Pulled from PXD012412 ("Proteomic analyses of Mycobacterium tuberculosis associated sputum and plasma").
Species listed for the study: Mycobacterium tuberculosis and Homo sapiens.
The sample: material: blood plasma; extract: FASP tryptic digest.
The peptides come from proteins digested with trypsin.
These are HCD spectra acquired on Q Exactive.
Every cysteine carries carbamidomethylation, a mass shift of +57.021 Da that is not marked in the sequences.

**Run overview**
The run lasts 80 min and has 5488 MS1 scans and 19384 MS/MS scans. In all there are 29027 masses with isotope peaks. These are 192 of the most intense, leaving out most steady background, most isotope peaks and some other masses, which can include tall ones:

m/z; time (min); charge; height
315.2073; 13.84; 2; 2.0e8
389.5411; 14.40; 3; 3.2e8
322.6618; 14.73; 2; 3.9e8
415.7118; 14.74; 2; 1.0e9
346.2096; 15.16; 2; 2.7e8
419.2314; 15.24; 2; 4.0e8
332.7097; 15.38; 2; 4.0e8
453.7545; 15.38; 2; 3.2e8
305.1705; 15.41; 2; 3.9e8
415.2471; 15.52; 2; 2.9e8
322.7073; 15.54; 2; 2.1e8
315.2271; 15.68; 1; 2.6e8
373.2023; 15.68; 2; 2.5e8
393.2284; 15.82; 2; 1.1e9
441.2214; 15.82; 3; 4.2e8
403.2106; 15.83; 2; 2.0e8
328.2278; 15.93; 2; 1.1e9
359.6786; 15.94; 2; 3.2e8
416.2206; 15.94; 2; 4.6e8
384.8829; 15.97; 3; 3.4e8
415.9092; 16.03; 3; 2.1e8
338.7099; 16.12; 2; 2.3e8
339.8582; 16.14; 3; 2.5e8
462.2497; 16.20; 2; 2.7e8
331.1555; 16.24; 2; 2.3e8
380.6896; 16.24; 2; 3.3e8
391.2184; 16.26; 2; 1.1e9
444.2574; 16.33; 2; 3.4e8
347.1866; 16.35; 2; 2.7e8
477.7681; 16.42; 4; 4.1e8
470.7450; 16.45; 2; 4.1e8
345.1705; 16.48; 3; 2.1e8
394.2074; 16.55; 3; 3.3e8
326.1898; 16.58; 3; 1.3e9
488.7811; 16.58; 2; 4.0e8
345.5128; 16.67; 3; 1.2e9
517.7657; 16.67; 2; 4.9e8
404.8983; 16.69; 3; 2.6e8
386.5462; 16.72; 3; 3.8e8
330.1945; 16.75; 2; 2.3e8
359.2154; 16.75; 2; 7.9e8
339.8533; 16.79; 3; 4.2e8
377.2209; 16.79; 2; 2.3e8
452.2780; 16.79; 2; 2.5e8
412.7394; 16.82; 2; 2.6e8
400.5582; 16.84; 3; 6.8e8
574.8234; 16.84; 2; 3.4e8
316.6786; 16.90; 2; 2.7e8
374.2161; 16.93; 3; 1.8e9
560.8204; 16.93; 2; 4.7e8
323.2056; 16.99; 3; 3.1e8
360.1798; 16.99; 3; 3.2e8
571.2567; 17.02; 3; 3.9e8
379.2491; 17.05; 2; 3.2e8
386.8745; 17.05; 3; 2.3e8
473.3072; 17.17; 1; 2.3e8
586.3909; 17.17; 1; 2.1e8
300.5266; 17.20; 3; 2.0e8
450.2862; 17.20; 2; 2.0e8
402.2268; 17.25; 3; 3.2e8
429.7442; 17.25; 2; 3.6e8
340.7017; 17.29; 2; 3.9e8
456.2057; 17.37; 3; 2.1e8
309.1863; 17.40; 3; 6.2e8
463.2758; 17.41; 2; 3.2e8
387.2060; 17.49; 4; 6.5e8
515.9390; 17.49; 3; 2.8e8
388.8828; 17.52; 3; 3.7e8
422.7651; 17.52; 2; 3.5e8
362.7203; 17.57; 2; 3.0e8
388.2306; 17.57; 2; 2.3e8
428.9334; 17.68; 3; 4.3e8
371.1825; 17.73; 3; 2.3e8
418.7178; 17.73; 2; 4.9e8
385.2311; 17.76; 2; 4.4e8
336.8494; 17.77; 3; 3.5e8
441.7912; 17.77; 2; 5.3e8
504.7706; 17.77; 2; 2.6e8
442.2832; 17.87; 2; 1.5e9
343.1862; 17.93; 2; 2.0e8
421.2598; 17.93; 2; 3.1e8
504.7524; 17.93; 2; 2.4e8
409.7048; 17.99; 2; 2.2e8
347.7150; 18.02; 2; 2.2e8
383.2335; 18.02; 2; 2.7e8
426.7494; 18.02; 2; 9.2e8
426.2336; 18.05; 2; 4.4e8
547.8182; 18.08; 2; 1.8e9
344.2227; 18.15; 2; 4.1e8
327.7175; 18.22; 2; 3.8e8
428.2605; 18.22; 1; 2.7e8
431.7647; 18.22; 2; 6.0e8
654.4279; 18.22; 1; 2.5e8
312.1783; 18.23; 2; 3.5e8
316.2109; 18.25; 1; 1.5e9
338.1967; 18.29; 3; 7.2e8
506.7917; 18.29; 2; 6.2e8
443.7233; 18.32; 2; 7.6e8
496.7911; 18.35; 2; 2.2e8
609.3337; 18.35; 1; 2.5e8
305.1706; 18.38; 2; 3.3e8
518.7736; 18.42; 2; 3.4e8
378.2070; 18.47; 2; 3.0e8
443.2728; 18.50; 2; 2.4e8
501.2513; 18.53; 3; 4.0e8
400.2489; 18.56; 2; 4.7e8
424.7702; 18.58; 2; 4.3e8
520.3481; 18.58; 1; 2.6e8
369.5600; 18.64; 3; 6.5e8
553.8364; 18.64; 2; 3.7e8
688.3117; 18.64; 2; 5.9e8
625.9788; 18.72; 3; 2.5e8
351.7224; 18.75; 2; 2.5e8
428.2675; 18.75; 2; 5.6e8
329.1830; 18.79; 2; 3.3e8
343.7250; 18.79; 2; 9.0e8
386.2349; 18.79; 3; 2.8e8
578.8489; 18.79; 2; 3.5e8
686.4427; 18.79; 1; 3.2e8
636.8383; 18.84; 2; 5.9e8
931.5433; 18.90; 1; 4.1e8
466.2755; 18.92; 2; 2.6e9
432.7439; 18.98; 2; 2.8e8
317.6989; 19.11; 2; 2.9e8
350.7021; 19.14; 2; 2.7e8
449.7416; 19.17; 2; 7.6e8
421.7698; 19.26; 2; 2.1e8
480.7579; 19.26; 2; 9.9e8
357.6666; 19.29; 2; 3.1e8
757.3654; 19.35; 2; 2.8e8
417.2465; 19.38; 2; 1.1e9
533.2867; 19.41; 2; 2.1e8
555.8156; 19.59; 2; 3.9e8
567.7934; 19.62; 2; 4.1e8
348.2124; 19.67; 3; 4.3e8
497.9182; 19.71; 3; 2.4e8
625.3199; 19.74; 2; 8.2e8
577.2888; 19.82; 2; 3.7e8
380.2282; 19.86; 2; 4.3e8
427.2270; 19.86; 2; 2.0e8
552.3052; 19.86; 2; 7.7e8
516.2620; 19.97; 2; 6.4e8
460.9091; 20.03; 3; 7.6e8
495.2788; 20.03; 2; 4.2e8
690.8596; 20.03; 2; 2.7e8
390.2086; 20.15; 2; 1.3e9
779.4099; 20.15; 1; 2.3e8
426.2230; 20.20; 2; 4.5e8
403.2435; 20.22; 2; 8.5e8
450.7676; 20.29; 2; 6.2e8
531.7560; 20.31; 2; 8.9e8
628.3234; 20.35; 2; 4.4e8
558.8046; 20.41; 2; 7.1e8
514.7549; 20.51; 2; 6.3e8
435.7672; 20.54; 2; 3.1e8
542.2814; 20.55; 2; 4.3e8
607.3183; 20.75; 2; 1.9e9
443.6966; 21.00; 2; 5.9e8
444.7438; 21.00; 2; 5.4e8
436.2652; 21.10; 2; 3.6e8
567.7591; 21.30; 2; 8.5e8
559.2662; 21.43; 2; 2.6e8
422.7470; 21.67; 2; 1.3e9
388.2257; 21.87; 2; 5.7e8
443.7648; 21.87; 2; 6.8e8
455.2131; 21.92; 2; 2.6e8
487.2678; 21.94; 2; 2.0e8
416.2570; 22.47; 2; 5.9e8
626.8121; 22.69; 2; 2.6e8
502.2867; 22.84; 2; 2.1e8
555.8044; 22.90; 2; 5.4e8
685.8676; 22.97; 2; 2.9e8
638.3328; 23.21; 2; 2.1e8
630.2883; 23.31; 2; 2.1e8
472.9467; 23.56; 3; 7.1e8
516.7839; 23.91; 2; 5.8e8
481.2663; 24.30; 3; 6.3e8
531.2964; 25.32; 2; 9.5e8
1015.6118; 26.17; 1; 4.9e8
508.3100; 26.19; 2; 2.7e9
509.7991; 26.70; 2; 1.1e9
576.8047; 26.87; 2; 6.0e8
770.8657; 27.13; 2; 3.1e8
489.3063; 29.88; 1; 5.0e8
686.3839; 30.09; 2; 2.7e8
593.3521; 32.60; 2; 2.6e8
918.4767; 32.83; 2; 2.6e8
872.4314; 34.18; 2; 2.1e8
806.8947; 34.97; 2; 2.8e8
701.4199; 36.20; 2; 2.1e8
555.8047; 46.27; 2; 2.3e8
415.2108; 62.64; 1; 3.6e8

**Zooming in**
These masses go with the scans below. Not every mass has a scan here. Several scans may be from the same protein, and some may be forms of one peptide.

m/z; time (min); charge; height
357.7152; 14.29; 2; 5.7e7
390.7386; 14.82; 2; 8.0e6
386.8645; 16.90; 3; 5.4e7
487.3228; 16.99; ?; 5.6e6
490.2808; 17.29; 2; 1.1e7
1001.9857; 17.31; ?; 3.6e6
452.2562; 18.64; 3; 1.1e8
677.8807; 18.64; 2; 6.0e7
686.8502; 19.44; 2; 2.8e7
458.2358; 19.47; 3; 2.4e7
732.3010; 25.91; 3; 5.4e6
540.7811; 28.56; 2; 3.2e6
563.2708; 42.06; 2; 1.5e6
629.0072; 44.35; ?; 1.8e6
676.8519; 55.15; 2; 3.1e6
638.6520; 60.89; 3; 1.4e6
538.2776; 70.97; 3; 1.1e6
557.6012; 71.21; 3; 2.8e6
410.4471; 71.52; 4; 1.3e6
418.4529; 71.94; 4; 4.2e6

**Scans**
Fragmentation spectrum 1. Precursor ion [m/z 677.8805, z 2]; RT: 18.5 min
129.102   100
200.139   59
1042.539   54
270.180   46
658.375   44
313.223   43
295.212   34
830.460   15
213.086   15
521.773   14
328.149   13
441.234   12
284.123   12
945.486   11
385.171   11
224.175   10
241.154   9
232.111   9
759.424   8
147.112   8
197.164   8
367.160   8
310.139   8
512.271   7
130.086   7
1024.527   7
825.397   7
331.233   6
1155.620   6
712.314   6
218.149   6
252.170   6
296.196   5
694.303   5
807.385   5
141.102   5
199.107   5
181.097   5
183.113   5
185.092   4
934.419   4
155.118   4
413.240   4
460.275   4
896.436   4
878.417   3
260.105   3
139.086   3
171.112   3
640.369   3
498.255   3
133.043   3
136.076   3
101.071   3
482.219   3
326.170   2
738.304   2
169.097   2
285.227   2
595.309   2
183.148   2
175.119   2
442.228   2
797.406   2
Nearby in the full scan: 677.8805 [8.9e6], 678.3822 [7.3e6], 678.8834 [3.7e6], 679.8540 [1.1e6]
Peak identities: y1 +K 147.112, y2 +A 218.149, y3 +L 331.233, y4 +E 460.275, y6 +PT 658.375, y7 +T 759.424, y8 +A 830.460, y9 +D 945.486, y10 +P 1042.539, y10++ 521.773, y11 +L 1155.620, b2 +AK 200.139, b3 +L 313.223, b10 1024.527, y1-H2O 129.102, y1-NH3 130.086, y6-H2O 640.369, b2-NH3 183.113, b3-H2O 295.212, b3-NH3 296.196, a3 285.227, TP-CO internal 171.112, TP-H2O internal 181.097, PD-CO internal 185.092, TP internal 199.107, PD internal 213.086, PDA internal 284.123, PTE-H2O internal 310.139, LPD internal 326.170, PTE internal 328.149, PDAT internal 385.171, PTEL internal 441.234, PTELA internal 512.271
Peptide: AKLPDATPTELAK
Reliability: 0.99
Protein: Vitamin D-binding protein (GC, P02774)

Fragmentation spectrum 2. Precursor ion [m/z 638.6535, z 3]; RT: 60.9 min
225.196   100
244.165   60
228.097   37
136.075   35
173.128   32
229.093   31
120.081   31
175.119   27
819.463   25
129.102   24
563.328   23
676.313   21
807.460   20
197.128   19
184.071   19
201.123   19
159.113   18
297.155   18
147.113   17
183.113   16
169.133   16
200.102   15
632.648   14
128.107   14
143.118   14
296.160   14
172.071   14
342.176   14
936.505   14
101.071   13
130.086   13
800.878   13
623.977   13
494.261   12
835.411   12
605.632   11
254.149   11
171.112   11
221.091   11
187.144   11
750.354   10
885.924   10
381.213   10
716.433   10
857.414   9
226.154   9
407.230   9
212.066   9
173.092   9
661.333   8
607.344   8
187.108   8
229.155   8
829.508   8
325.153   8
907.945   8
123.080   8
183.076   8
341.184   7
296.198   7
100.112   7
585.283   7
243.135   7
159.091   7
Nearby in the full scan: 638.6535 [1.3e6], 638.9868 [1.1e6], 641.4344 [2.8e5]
Peak identities: y1 +R 175.119, y4 +FQL 563.328, y10++ 585.283, y13++ +CVA 750.354, y14++ +T 800.878, y15++ +L 857.414, y16++ +T 907.945, y16+++ 605.632, b2 +VT 201.123, y12-H2O++ 661.333, b2-H2O 183.113, b3-H2O 296.198, a2 173.128, precursor-H2O+++ 632.648, imm(Q) 101.071, imm(F) 120.081
Peptide: VTLTCVAPLSGVDFQLR + a calcium ion in place of two protons (+37.947 Da) (site open)
Reliability: 0.40
Protein: Alpha-1B-glycoprotein (A1BG, P04217), if the peptide is right

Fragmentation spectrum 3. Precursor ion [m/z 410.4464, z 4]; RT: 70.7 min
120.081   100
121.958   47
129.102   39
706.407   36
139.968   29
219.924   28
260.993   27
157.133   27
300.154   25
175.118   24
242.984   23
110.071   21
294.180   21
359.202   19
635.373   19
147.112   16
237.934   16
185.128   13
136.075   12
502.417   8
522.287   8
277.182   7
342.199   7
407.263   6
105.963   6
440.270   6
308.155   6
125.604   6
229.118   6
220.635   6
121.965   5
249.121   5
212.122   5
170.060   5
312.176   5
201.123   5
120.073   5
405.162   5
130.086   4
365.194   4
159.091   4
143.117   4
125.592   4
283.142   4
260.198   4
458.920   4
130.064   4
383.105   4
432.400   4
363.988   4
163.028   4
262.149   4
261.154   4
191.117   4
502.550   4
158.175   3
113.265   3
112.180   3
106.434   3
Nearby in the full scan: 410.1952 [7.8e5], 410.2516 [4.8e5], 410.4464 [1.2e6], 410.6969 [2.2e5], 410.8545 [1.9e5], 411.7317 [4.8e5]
Peak identities: no ion series assigned
Peptide: no peptide assigned

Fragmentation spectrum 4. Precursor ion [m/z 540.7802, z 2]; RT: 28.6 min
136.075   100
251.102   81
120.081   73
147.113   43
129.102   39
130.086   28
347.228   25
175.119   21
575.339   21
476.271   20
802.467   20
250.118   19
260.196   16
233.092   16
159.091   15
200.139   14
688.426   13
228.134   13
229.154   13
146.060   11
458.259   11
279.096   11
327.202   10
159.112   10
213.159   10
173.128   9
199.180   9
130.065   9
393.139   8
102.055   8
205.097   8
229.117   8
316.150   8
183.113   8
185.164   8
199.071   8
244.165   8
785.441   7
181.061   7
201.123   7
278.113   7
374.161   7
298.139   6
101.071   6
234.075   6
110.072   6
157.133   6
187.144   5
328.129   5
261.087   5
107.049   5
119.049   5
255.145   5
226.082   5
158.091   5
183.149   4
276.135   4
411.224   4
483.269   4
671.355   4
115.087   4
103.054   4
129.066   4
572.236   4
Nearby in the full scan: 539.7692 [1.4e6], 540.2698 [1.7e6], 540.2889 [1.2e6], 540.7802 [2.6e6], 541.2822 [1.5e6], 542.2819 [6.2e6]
Peak identities: y1 +K 147.113, y2 +L 260.196, y3 +S 347.228, y4 +E 476.271, y5 +V 575.339, y6 +L 688.426, y7 +N 802.467, y8++ +Y 483.269, b2 +N[Deamidated]Y 279.096, b3 +N 393.139, y1-H2O 129.102, y1-NH3 130.086, y4-H2O 458.259, y7-NH3 785.441, b2-H2O 261.087, a2 251.102, SL-CO internal 173.128, SL-H2O internal 183.113, LV-CO internal 185.164, NL-CO internal 200.139, SL internal 201.123, LV internal 213.159, NL internal 228.134, VE internal 229.117, YN-CO internal 250.118, YN internal 278.113, VES-H2O internal 298.139, VES internal 316.150, NLV internal 327.202, imm(E) 102.055, imm(Y) 136.075
Peptide: N[Deamidated]YNLVESLK
Reliability: 0.98
Protein: Heparin cofactor 2 (SERPIND1, P05546)

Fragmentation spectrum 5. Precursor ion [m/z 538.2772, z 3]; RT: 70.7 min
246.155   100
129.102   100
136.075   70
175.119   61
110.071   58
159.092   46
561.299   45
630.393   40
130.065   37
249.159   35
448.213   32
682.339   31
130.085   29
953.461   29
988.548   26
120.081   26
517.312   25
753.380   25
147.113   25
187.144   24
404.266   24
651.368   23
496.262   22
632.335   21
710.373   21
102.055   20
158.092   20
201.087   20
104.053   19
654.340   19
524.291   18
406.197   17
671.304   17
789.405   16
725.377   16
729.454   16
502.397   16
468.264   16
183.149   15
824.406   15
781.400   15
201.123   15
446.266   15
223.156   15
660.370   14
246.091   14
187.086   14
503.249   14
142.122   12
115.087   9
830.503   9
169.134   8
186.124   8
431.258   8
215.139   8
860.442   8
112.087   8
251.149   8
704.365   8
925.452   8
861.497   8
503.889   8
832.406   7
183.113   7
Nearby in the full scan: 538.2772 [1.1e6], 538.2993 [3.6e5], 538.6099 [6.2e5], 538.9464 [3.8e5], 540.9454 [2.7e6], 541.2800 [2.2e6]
Peak identities: y1 +R 175.119, y2 +A 246.155, y4 +SN[Deamidated] 448.213, y5 +I 561.299, y6 +V 660.370, y7 +E 789.405, y8 +A 860.442, b6 496.262, b7 +W 682.339, b8 +A 753.380, b9 +A 824.406, b10 +E 953.461, y1-NH3 158.092, a6 468.264, a8 725.377, imm(E) 102.055, imm(R-NH3) 112.087, imm(W) 159.092
Peptide: RGPGGAWAAEVISN[Deamidated]AR
Reliability: 0.99
Protein: Serum amyloid A-2 protein (SAA2, P0DJI9)

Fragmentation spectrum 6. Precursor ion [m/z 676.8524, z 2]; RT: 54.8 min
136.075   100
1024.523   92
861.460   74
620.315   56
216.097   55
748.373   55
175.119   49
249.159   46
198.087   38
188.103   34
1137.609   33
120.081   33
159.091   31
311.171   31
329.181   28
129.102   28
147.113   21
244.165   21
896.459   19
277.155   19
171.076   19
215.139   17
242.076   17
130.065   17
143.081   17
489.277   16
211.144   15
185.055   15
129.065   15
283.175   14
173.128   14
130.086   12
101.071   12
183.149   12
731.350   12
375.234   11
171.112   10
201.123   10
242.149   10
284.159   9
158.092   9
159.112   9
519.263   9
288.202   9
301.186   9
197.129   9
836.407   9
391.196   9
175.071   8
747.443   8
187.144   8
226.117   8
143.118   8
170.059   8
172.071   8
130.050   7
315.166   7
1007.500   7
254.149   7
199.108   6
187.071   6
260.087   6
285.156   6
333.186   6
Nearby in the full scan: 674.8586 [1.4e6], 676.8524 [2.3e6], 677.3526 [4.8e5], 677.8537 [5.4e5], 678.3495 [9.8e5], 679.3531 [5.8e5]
Peak identities: y1 +R 175.119, y2 +L 288.202, y3 +S 375.234, y4 +N 489.277, y5 +M 620.315, y6 +Q 748.373, y7 +L 861.460, y8 +Y 1024.523, y9 +L 1137.609, b2 +NT 216.097, b3 +L 329.181, y1-NH3 158.092, y6-NH3 731.350, y8-NH3 1007.500, b2-H2O 198.087, b3-H2O 311.171, a2 188.103, a3 301.186, SL-CO internal 173.128, TL-CO internal 187.144, TL-H2O internal 197.129, SL internal 201.123, TL internal 215.139, LQ internal 242.149, LY-CO internal 249.159, LY internal 277.155, NSL internal 315.166, imm(Q) 101.071, imm(Y) 136.075
Peptide: NTLYLQMNSLR
Reliability: 0.99
Protein: Immunoglobulin heavy variable 3-23 (IGHV3-23, P01764) (or a close relative)

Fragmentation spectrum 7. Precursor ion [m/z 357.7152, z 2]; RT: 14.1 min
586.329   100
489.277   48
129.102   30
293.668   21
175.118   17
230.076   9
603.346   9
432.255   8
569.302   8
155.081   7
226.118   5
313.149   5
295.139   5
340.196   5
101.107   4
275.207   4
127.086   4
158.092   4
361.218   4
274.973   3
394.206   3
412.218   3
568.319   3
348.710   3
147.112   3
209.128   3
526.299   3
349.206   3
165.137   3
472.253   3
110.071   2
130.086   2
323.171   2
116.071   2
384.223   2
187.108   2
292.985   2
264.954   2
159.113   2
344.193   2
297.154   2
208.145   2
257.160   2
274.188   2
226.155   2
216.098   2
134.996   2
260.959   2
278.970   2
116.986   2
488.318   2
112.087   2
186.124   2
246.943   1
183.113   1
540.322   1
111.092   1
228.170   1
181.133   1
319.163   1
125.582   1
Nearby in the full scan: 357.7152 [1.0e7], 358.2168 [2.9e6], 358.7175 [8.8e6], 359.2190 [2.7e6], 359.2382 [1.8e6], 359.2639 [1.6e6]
Peak identities: y1 +R 175.118, y2 +V 274.188, y3 +S 361.218, y4 +A 432.255, y5 +G 489.277, y6 +P 586.329, y6++ 293.668, b2 +KP 226.155, y1-NH3 158.092, y2-NH3 257.160, y3-NH3 344.193, y5-NH3 472.253, y6-H2O 568.319, y6-NH3 569.302, b2-H2O 208.145, b2-NH3 209.128, a1 101.107, precursor-H2O++ 348.710, precursor-NH3++ 349.206, PG-CO internal 127.086, PG internal 155.081, SV-CO internal 159.113, SV internal 187.108, GAS internal 216.098, PGA internal 226.118, PGAS internal 313.149, PGASV internal 412.218, imm(R-NH3) 112.087
Peptide: KPGASVR
Reliability: 0.99
Protein: Immunoglobulin epsilon heavy chain (P0DOX4)

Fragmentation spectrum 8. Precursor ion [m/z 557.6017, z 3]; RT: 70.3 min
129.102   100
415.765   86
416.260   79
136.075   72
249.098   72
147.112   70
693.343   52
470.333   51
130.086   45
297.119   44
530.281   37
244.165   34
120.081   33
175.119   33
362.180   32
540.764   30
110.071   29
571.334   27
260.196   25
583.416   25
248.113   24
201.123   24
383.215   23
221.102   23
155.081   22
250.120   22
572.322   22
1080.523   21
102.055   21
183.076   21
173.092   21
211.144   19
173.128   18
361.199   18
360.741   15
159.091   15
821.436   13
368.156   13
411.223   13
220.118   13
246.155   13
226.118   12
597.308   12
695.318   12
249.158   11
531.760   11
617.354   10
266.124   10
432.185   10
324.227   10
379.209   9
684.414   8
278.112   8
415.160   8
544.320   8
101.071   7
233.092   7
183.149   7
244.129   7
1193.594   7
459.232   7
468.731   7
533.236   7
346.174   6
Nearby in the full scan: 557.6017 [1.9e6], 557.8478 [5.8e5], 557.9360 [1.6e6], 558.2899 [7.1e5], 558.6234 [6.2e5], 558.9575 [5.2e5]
Peak identities: y1 +R 175.119, y2 +A 246.155, y3 +H 383.215, y4 +F 530.281, y5 +Y 693.343, y6 +K 821.436, y6++ 411.223, y7++ +D 468.731, y9 +GS 1080.523, y9++ 540.764, y10 +I 1193.594, y10++ 597.308, y9-H2O++ 531.760, b2-H2O 183.076, b3-H2O 297.119, a1 102.055, a2 173.092, imm(H) 110.071, imm(F) 120.081, imm(Y) 136.075
Peptide: EANYIGSDKYFHAR
Reliability: 0.99
Protein: Serum amyloid A-2 protein (SAA2, P0DJI9) (or a close relative)

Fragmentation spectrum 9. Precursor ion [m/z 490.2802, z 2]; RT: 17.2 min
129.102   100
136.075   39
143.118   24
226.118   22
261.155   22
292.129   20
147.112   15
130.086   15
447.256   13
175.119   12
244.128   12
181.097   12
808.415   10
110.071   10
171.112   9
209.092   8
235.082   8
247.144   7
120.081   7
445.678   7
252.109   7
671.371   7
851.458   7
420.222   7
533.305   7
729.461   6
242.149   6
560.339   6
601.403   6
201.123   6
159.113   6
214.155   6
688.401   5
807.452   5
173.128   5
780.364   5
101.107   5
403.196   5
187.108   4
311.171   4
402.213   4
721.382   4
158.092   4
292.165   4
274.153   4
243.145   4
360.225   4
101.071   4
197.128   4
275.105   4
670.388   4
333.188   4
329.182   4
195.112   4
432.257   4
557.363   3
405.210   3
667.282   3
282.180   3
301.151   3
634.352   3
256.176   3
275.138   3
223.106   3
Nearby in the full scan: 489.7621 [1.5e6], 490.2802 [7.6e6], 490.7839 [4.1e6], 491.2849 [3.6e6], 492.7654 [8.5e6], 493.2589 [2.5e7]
Peak identities: y1 +K 147.112, y2 +N 261.155, y3 +V 360.225, y4 +S 447.256, y5 +I 560.339, y6 +Q 688.401, y7 +Y 851.458, b2 +KY 292.165, b3 +Q 420.222, b4 +I 533.305, y1-H2O 129.102, y1-NH3 130.086, y2-H2O 243.145, y2-NH3 244.128, y6-H2O 670.388, y6-NH3 671.371, b2-H2O 274.153, b2-NH3 275.138, b3-H2O 402.213, b3-NH3 403.196, a1 101.107, SVN internal 301.151, QIS-H2O internal 311.171, QIS internal 329.182, YQI internal 405.210, imm(Q) 101.071, imm(Y) 136.075
Peptide: KYQISVNK
Reliability: 0.99
Protein: Fibrinogen beta chain (FGB, P02675)

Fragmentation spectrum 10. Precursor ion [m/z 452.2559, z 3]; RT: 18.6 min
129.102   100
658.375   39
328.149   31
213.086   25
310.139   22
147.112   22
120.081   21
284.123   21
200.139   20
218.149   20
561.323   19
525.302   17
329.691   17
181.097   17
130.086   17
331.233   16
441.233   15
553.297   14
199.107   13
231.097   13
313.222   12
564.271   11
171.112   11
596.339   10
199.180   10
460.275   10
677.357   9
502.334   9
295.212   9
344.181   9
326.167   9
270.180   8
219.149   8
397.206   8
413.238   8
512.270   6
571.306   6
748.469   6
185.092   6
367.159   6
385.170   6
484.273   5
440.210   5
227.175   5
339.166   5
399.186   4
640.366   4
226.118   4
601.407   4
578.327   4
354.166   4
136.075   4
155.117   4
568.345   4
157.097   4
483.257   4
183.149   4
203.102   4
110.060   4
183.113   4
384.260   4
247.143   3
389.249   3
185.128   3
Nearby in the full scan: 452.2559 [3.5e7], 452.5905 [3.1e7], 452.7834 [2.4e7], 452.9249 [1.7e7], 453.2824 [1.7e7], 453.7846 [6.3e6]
Same neutral mass as scan 1, at another charge and at about the same time. Shared peaks include that scan's b2, b3, y1, y2, y3, y4 and y6.
Peak identities: y1 +K 147.112, y2 +A 218.149, y3 +L 331.233, y4 +E 460.275, y5 +T 561.323, y6 +P 658.375, y6++ 329.691, b2 +AK 200.139, b3 +L 313.222, b5 +PD 525.302, b6 +A 596.339, y1-H2O 129.102, y1-NH3 130.086, y6-H2O 640.366, b2-NH3 183.113, b3-H2O 295.212, a6 568.345, PDA internal 284.123, PTE-H2O internal 310.139, LPD internal 326.167, PTE internal 328.149, TEL internal 344.181, PDAT internal 385.170, LPDA internal 397.206, PTEL internal 441.233, PTELA internal 512.270
Peptide: AKLPDATPTELAK
Reliability: 0.99
Protein: Vitamin D-binding protein (GC, P02774)

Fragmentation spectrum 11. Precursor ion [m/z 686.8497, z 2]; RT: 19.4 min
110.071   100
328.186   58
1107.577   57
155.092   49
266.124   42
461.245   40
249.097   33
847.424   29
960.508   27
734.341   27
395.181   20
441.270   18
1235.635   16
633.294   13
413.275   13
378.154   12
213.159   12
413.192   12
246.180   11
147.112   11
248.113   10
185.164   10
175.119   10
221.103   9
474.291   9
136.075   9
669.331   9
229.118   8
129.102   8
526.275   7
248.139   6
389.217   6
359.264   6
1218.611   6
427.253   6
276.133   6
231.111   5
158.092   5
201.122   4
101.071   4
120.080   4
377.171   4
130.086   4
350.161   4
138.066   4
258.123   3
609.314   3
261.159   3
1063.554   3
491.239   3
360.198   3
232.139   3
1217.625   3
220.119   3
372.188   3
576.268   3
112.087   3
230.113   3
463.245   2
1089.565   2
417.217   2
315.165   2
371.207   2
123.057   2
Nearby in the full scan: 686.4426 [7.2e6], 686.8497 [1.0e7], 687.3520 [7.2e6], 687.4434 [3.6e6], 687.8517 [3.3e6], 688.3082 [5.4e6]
Peak identities: y1 +R 175.119, y2 +G 232.139, y3 +Q 360.198, y4 +T 461.245, y5 +D 576.268, y6 +G 633.294, y7 +T 734.341, y8 +L 847.424, y9 +L 960.508, y10 +F 1107.577, y11 +Q 1235.635, b2 +HQ 266.124, b3 +F 413.192, b4 +L 526.275, y1-NH3 158.092, y10-H2O 1089.565, y11-H2O 1217.625, y11-NH3 1218.611, y11-H2O++ 609.314, b2-H2O 248.113, b2-NH3 249.097, b3-H2O 395.181, TQ internal 230.113, QF-CO internal 248.139, FL internal 261.159, QF internal 276.133, QFL internal 389.217, imm(Q) 101.071, imm(H) 110.071, imm(R-NH3) 112.087, imm(F) 120.080
Peptide: HQFLLTGDTQGR
Reliability: 0.99
Protein: Alpha-1B-glycoprotein (A1BG, P04217)

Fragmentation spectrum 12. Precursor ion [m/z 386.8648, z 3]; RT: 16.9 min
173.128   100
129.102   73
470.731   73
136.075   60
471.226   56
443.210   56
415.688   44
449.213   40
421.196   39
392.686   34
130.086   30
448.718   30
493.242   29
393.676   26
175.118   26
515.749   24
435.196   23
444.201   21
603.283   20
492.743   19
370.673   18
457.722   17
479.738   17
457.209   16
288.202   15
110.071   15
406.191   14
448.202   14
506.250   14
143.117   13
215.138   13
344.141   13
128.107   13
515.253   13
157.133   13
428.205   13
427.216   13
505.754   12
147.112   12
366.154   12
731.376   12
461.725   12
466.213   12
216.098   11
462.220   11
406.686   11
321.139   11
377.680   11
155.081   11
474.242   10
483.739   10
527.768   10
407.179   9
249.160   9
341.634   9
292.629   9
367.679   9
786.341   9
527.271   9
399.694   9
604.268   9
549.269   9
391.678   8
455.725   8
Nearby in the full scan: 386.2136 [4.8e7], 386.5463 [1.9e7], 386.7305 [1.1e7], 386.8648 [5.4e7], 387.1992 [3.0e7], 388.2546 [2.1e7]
Peak identities: y1 +K 147.112, y3++ +VV 173.128, y8++ 515.749, b7++ 457.209, y1-H2O 129.102, y1-NH3 130.086, b7-H2O++ 448.202, imm(Y) 136.075
Peptide: KYNLQEVVK, carrying a calcium ion in place of two protons (+37.947 Da) at an undetermined site
Reliability: 0.45
Protein: THUMP domain-containing protein 1 (THUMPD1, Q9NXG2), if the peptide is right

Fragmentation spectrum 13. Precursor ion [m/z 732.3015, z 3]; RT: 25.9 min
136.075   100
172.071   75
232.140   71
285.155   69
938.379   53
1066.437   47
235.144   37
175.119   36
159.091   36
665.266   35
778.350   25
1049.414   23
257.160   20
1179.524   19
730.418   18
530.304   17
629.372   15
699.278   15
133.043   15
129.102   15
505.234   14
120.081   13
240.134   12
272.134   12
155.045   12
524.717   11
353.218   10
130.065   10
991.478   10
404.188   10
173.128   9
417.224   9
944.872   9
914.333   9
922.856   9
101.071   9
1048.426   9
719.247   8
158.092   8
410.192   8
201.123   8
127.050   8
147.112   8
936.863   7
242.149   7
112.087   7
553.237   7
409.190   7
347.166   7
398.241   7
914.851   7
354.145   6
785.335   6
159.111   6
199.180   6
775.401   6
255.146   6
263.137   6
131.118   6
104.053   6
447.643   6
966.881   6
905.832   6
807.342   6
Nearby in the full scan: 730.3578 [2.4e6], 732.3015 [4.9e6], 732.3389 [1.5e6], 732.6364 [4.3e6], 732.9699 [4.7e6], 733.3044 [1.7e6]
Peak identities: y1 +R 175.119, y3 +QN 417.224, y4 +I 530.304, y5 +V 629.372, y6 +T 730.418, y16++ 966.881, y17++ +Y 1048.426, y17+++ 699.278, b2 +VY 263.137, y1-NH3 158.092, y2-NH3 272.134, a2 235.144, imm(Q) 101.071, imm(M) 104.053, imm(R-NH3) 112.087, imm(C(cam)) 133.043, imm(Y) 136.075, imm(W) 159.091
Peptide: VYCDMNTENGGWTVIQNR with a calcium ion in place of two protons (+37.947 Da) (unlocalised)
Reliability: 0.40
Protein: Fibrinogen beta chain (FGB, P02675), if the peptide is right

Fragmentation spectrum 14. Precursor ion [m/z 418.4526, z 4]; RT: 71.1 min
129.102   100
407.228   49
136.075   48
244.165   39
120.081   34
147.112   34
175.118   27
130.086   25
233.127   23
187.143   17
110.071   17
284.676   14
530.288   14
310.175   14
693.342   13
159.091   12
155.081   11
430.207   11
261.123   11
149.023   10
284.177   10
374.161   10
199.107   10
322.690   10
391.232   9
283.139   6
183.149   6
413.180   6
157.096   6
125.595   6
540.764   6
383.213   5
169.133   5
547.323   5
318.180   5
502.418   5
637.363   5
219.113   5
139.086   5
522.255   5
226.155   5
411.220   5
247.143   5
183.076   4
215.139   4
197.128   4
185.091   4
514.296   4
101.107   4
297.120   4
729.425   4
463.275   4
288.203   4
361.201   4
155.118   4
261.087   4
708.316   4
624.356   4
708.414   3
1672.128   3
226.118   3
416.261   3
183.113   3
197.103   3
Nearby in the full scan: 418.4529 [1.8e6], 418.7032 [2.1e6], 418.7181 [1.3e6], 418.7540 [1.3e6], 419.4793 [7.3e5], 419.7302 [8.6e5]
The same neutral mass as scan 8, at another charge. Recurring here: scan 8's y1, y3, y4, y5, y6++ and y9++.
Peak identities: y1 +R 175.118, y3 +HA 383.213, y4 +F 530.288, y5 +Y 693.342, y6++ +K 411.220, y9++ +GSD 540.764, b2-H2O 183.076, b3-H2O 297.120, imm(K) 101.107, imm(H) 110.071, imm(F) 120.081, imm(Y) 136.075
Peptide: EANYIGSDKYFHAR
Reliability: 0.90
Protein: Serum amyloid A-2 protein (SAA2, P0DJI9) (or a close relative)

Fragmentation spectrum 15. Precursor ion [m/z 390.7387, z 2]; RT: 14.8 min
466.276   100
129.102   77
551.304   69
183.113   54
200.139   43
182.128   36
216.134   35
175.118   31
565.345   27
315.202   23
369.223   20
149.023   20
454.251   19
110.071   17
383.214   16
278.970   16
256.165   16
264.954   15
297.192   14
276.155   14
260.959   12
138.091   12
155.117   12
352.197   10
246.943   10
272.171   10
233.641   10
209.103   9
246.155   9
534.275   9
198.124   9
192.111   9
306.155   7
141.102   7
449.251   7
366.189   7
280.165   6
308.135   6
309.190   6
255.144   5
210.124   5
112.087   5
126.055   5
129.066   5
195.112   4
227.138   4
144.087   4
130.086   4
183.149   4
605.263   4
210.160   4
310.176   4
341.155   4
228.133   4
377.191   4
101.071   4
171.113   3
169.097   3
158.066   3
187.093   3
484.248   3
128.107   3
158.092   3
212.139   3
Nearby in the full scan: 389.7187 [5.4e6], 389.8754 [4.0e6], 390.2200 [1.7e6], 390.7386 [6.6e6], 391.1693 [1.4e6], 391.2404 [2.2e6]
Peak identities: y1 +R 175.118, y2 +P 272.171, y3 +P 369.223, y4 +P 466.276, y4++ 233.641, y5 +V 565.345, b2 +SK 216.134, b3 +V 315.202, y1-NH3 158.092, y2-NH3 255.144, y3-NH3 352.197, y4-NH3 449.251, b2-H2O 198.124, b3-H2O 297.192, b5-H2O++ 246.155, imm(R-NH3) 112.087
Peptide: SKVPPPR
Reliability: 0.99
Protein: Complement C2 (C2, P06681)

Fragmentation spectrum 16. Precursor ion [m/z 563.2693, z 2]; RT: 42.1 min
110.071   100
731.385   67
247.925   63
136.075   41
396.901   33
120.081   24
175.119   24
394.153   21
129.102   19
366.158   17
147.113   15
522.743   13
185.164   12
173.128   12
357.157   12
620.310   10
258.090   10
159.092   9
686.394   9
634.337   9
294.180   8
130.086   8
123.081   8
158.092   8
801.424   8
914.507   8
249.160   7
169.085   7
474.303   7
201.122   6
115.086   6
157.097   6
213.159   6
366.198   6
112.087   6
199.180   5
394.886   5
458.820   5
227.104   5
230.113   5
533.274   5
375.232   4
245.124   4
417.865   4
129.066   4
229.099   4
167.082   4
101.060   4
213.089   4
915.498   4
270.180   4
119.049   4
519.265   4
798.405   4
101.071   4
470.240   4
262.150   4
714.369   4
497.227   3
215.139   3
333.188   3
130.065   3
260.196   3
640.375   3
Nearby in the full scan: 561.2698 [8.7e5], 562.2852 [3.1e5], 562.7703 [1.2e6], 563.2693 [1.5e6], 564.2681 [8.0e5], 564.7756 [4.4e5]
Peak identities: no ion series assigned
Peptide: no reliable match

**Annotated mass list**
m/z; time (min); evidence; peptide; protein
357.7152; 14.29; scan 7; KPGASVR; Immunoglobulin epsilon heavy chain (P0DOX4)
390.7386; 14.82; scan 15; SKVPPPR; C2
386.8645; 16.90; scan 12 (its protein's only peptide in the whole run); KYNLQEVVK and a calcium ion in place of two protons (+37.947 Da), position not fixed by the fragments (only a guess); THUMPD1, if the peptide is right (rests on one peptide)
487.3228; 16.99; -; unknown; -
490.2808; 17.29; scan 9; KYQISVNK; FGB
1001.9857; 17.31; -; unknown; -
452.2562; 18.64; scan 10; AKLPDATPTELAK; GC
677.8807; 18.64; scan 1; AKLPDATPTELAK; GC
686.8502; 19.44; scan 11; HQFLLTGDTQGR; A1BG
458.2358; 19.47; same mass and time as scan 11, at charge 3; HQFLLTGDTQGR; A1BG
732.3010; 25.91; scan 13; VYCDMNTENGGWTVIQNR + a calcium ion in place of two protons (+37.947 Da) (site open) (only a guess); FGB, if the peptide is right
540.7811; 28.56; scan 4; N[Deamidated]YNLVESLK; SERPIND1
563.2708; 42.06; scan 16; unknown; -
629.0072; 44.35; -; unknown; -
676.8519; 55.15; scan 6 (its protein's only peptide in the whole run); NTLYLQMNSLR; IGHV3-23 (or a close relative) (rests on one peptide)
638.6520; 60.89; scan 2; VTLTCVAPLSGVDFQLR + a calcium ion in place of two protons (+37.947 Da) (site open) (only a guess); A1BG, if the peptide is right
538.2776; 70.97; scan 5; RGPGGAWAAEVISN[Deamidated]AR; SAA2
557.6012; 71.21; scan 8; EANYIGSDKYFHAR; SAA2 (or a close relative)
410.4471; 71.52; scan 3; unknown; -
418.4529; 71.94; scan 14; EANYIGSDKYFHAR; SAA2 (or a close relative)

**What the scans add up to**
- Scans 5, 8 and 14: 2 peptides of Serum amyloid A-2 protein (SAA2, P0DJI9). These scans cover residues 44-57 and 65-80 of its 122 residues. 1 of the peptides could also come from a close relative.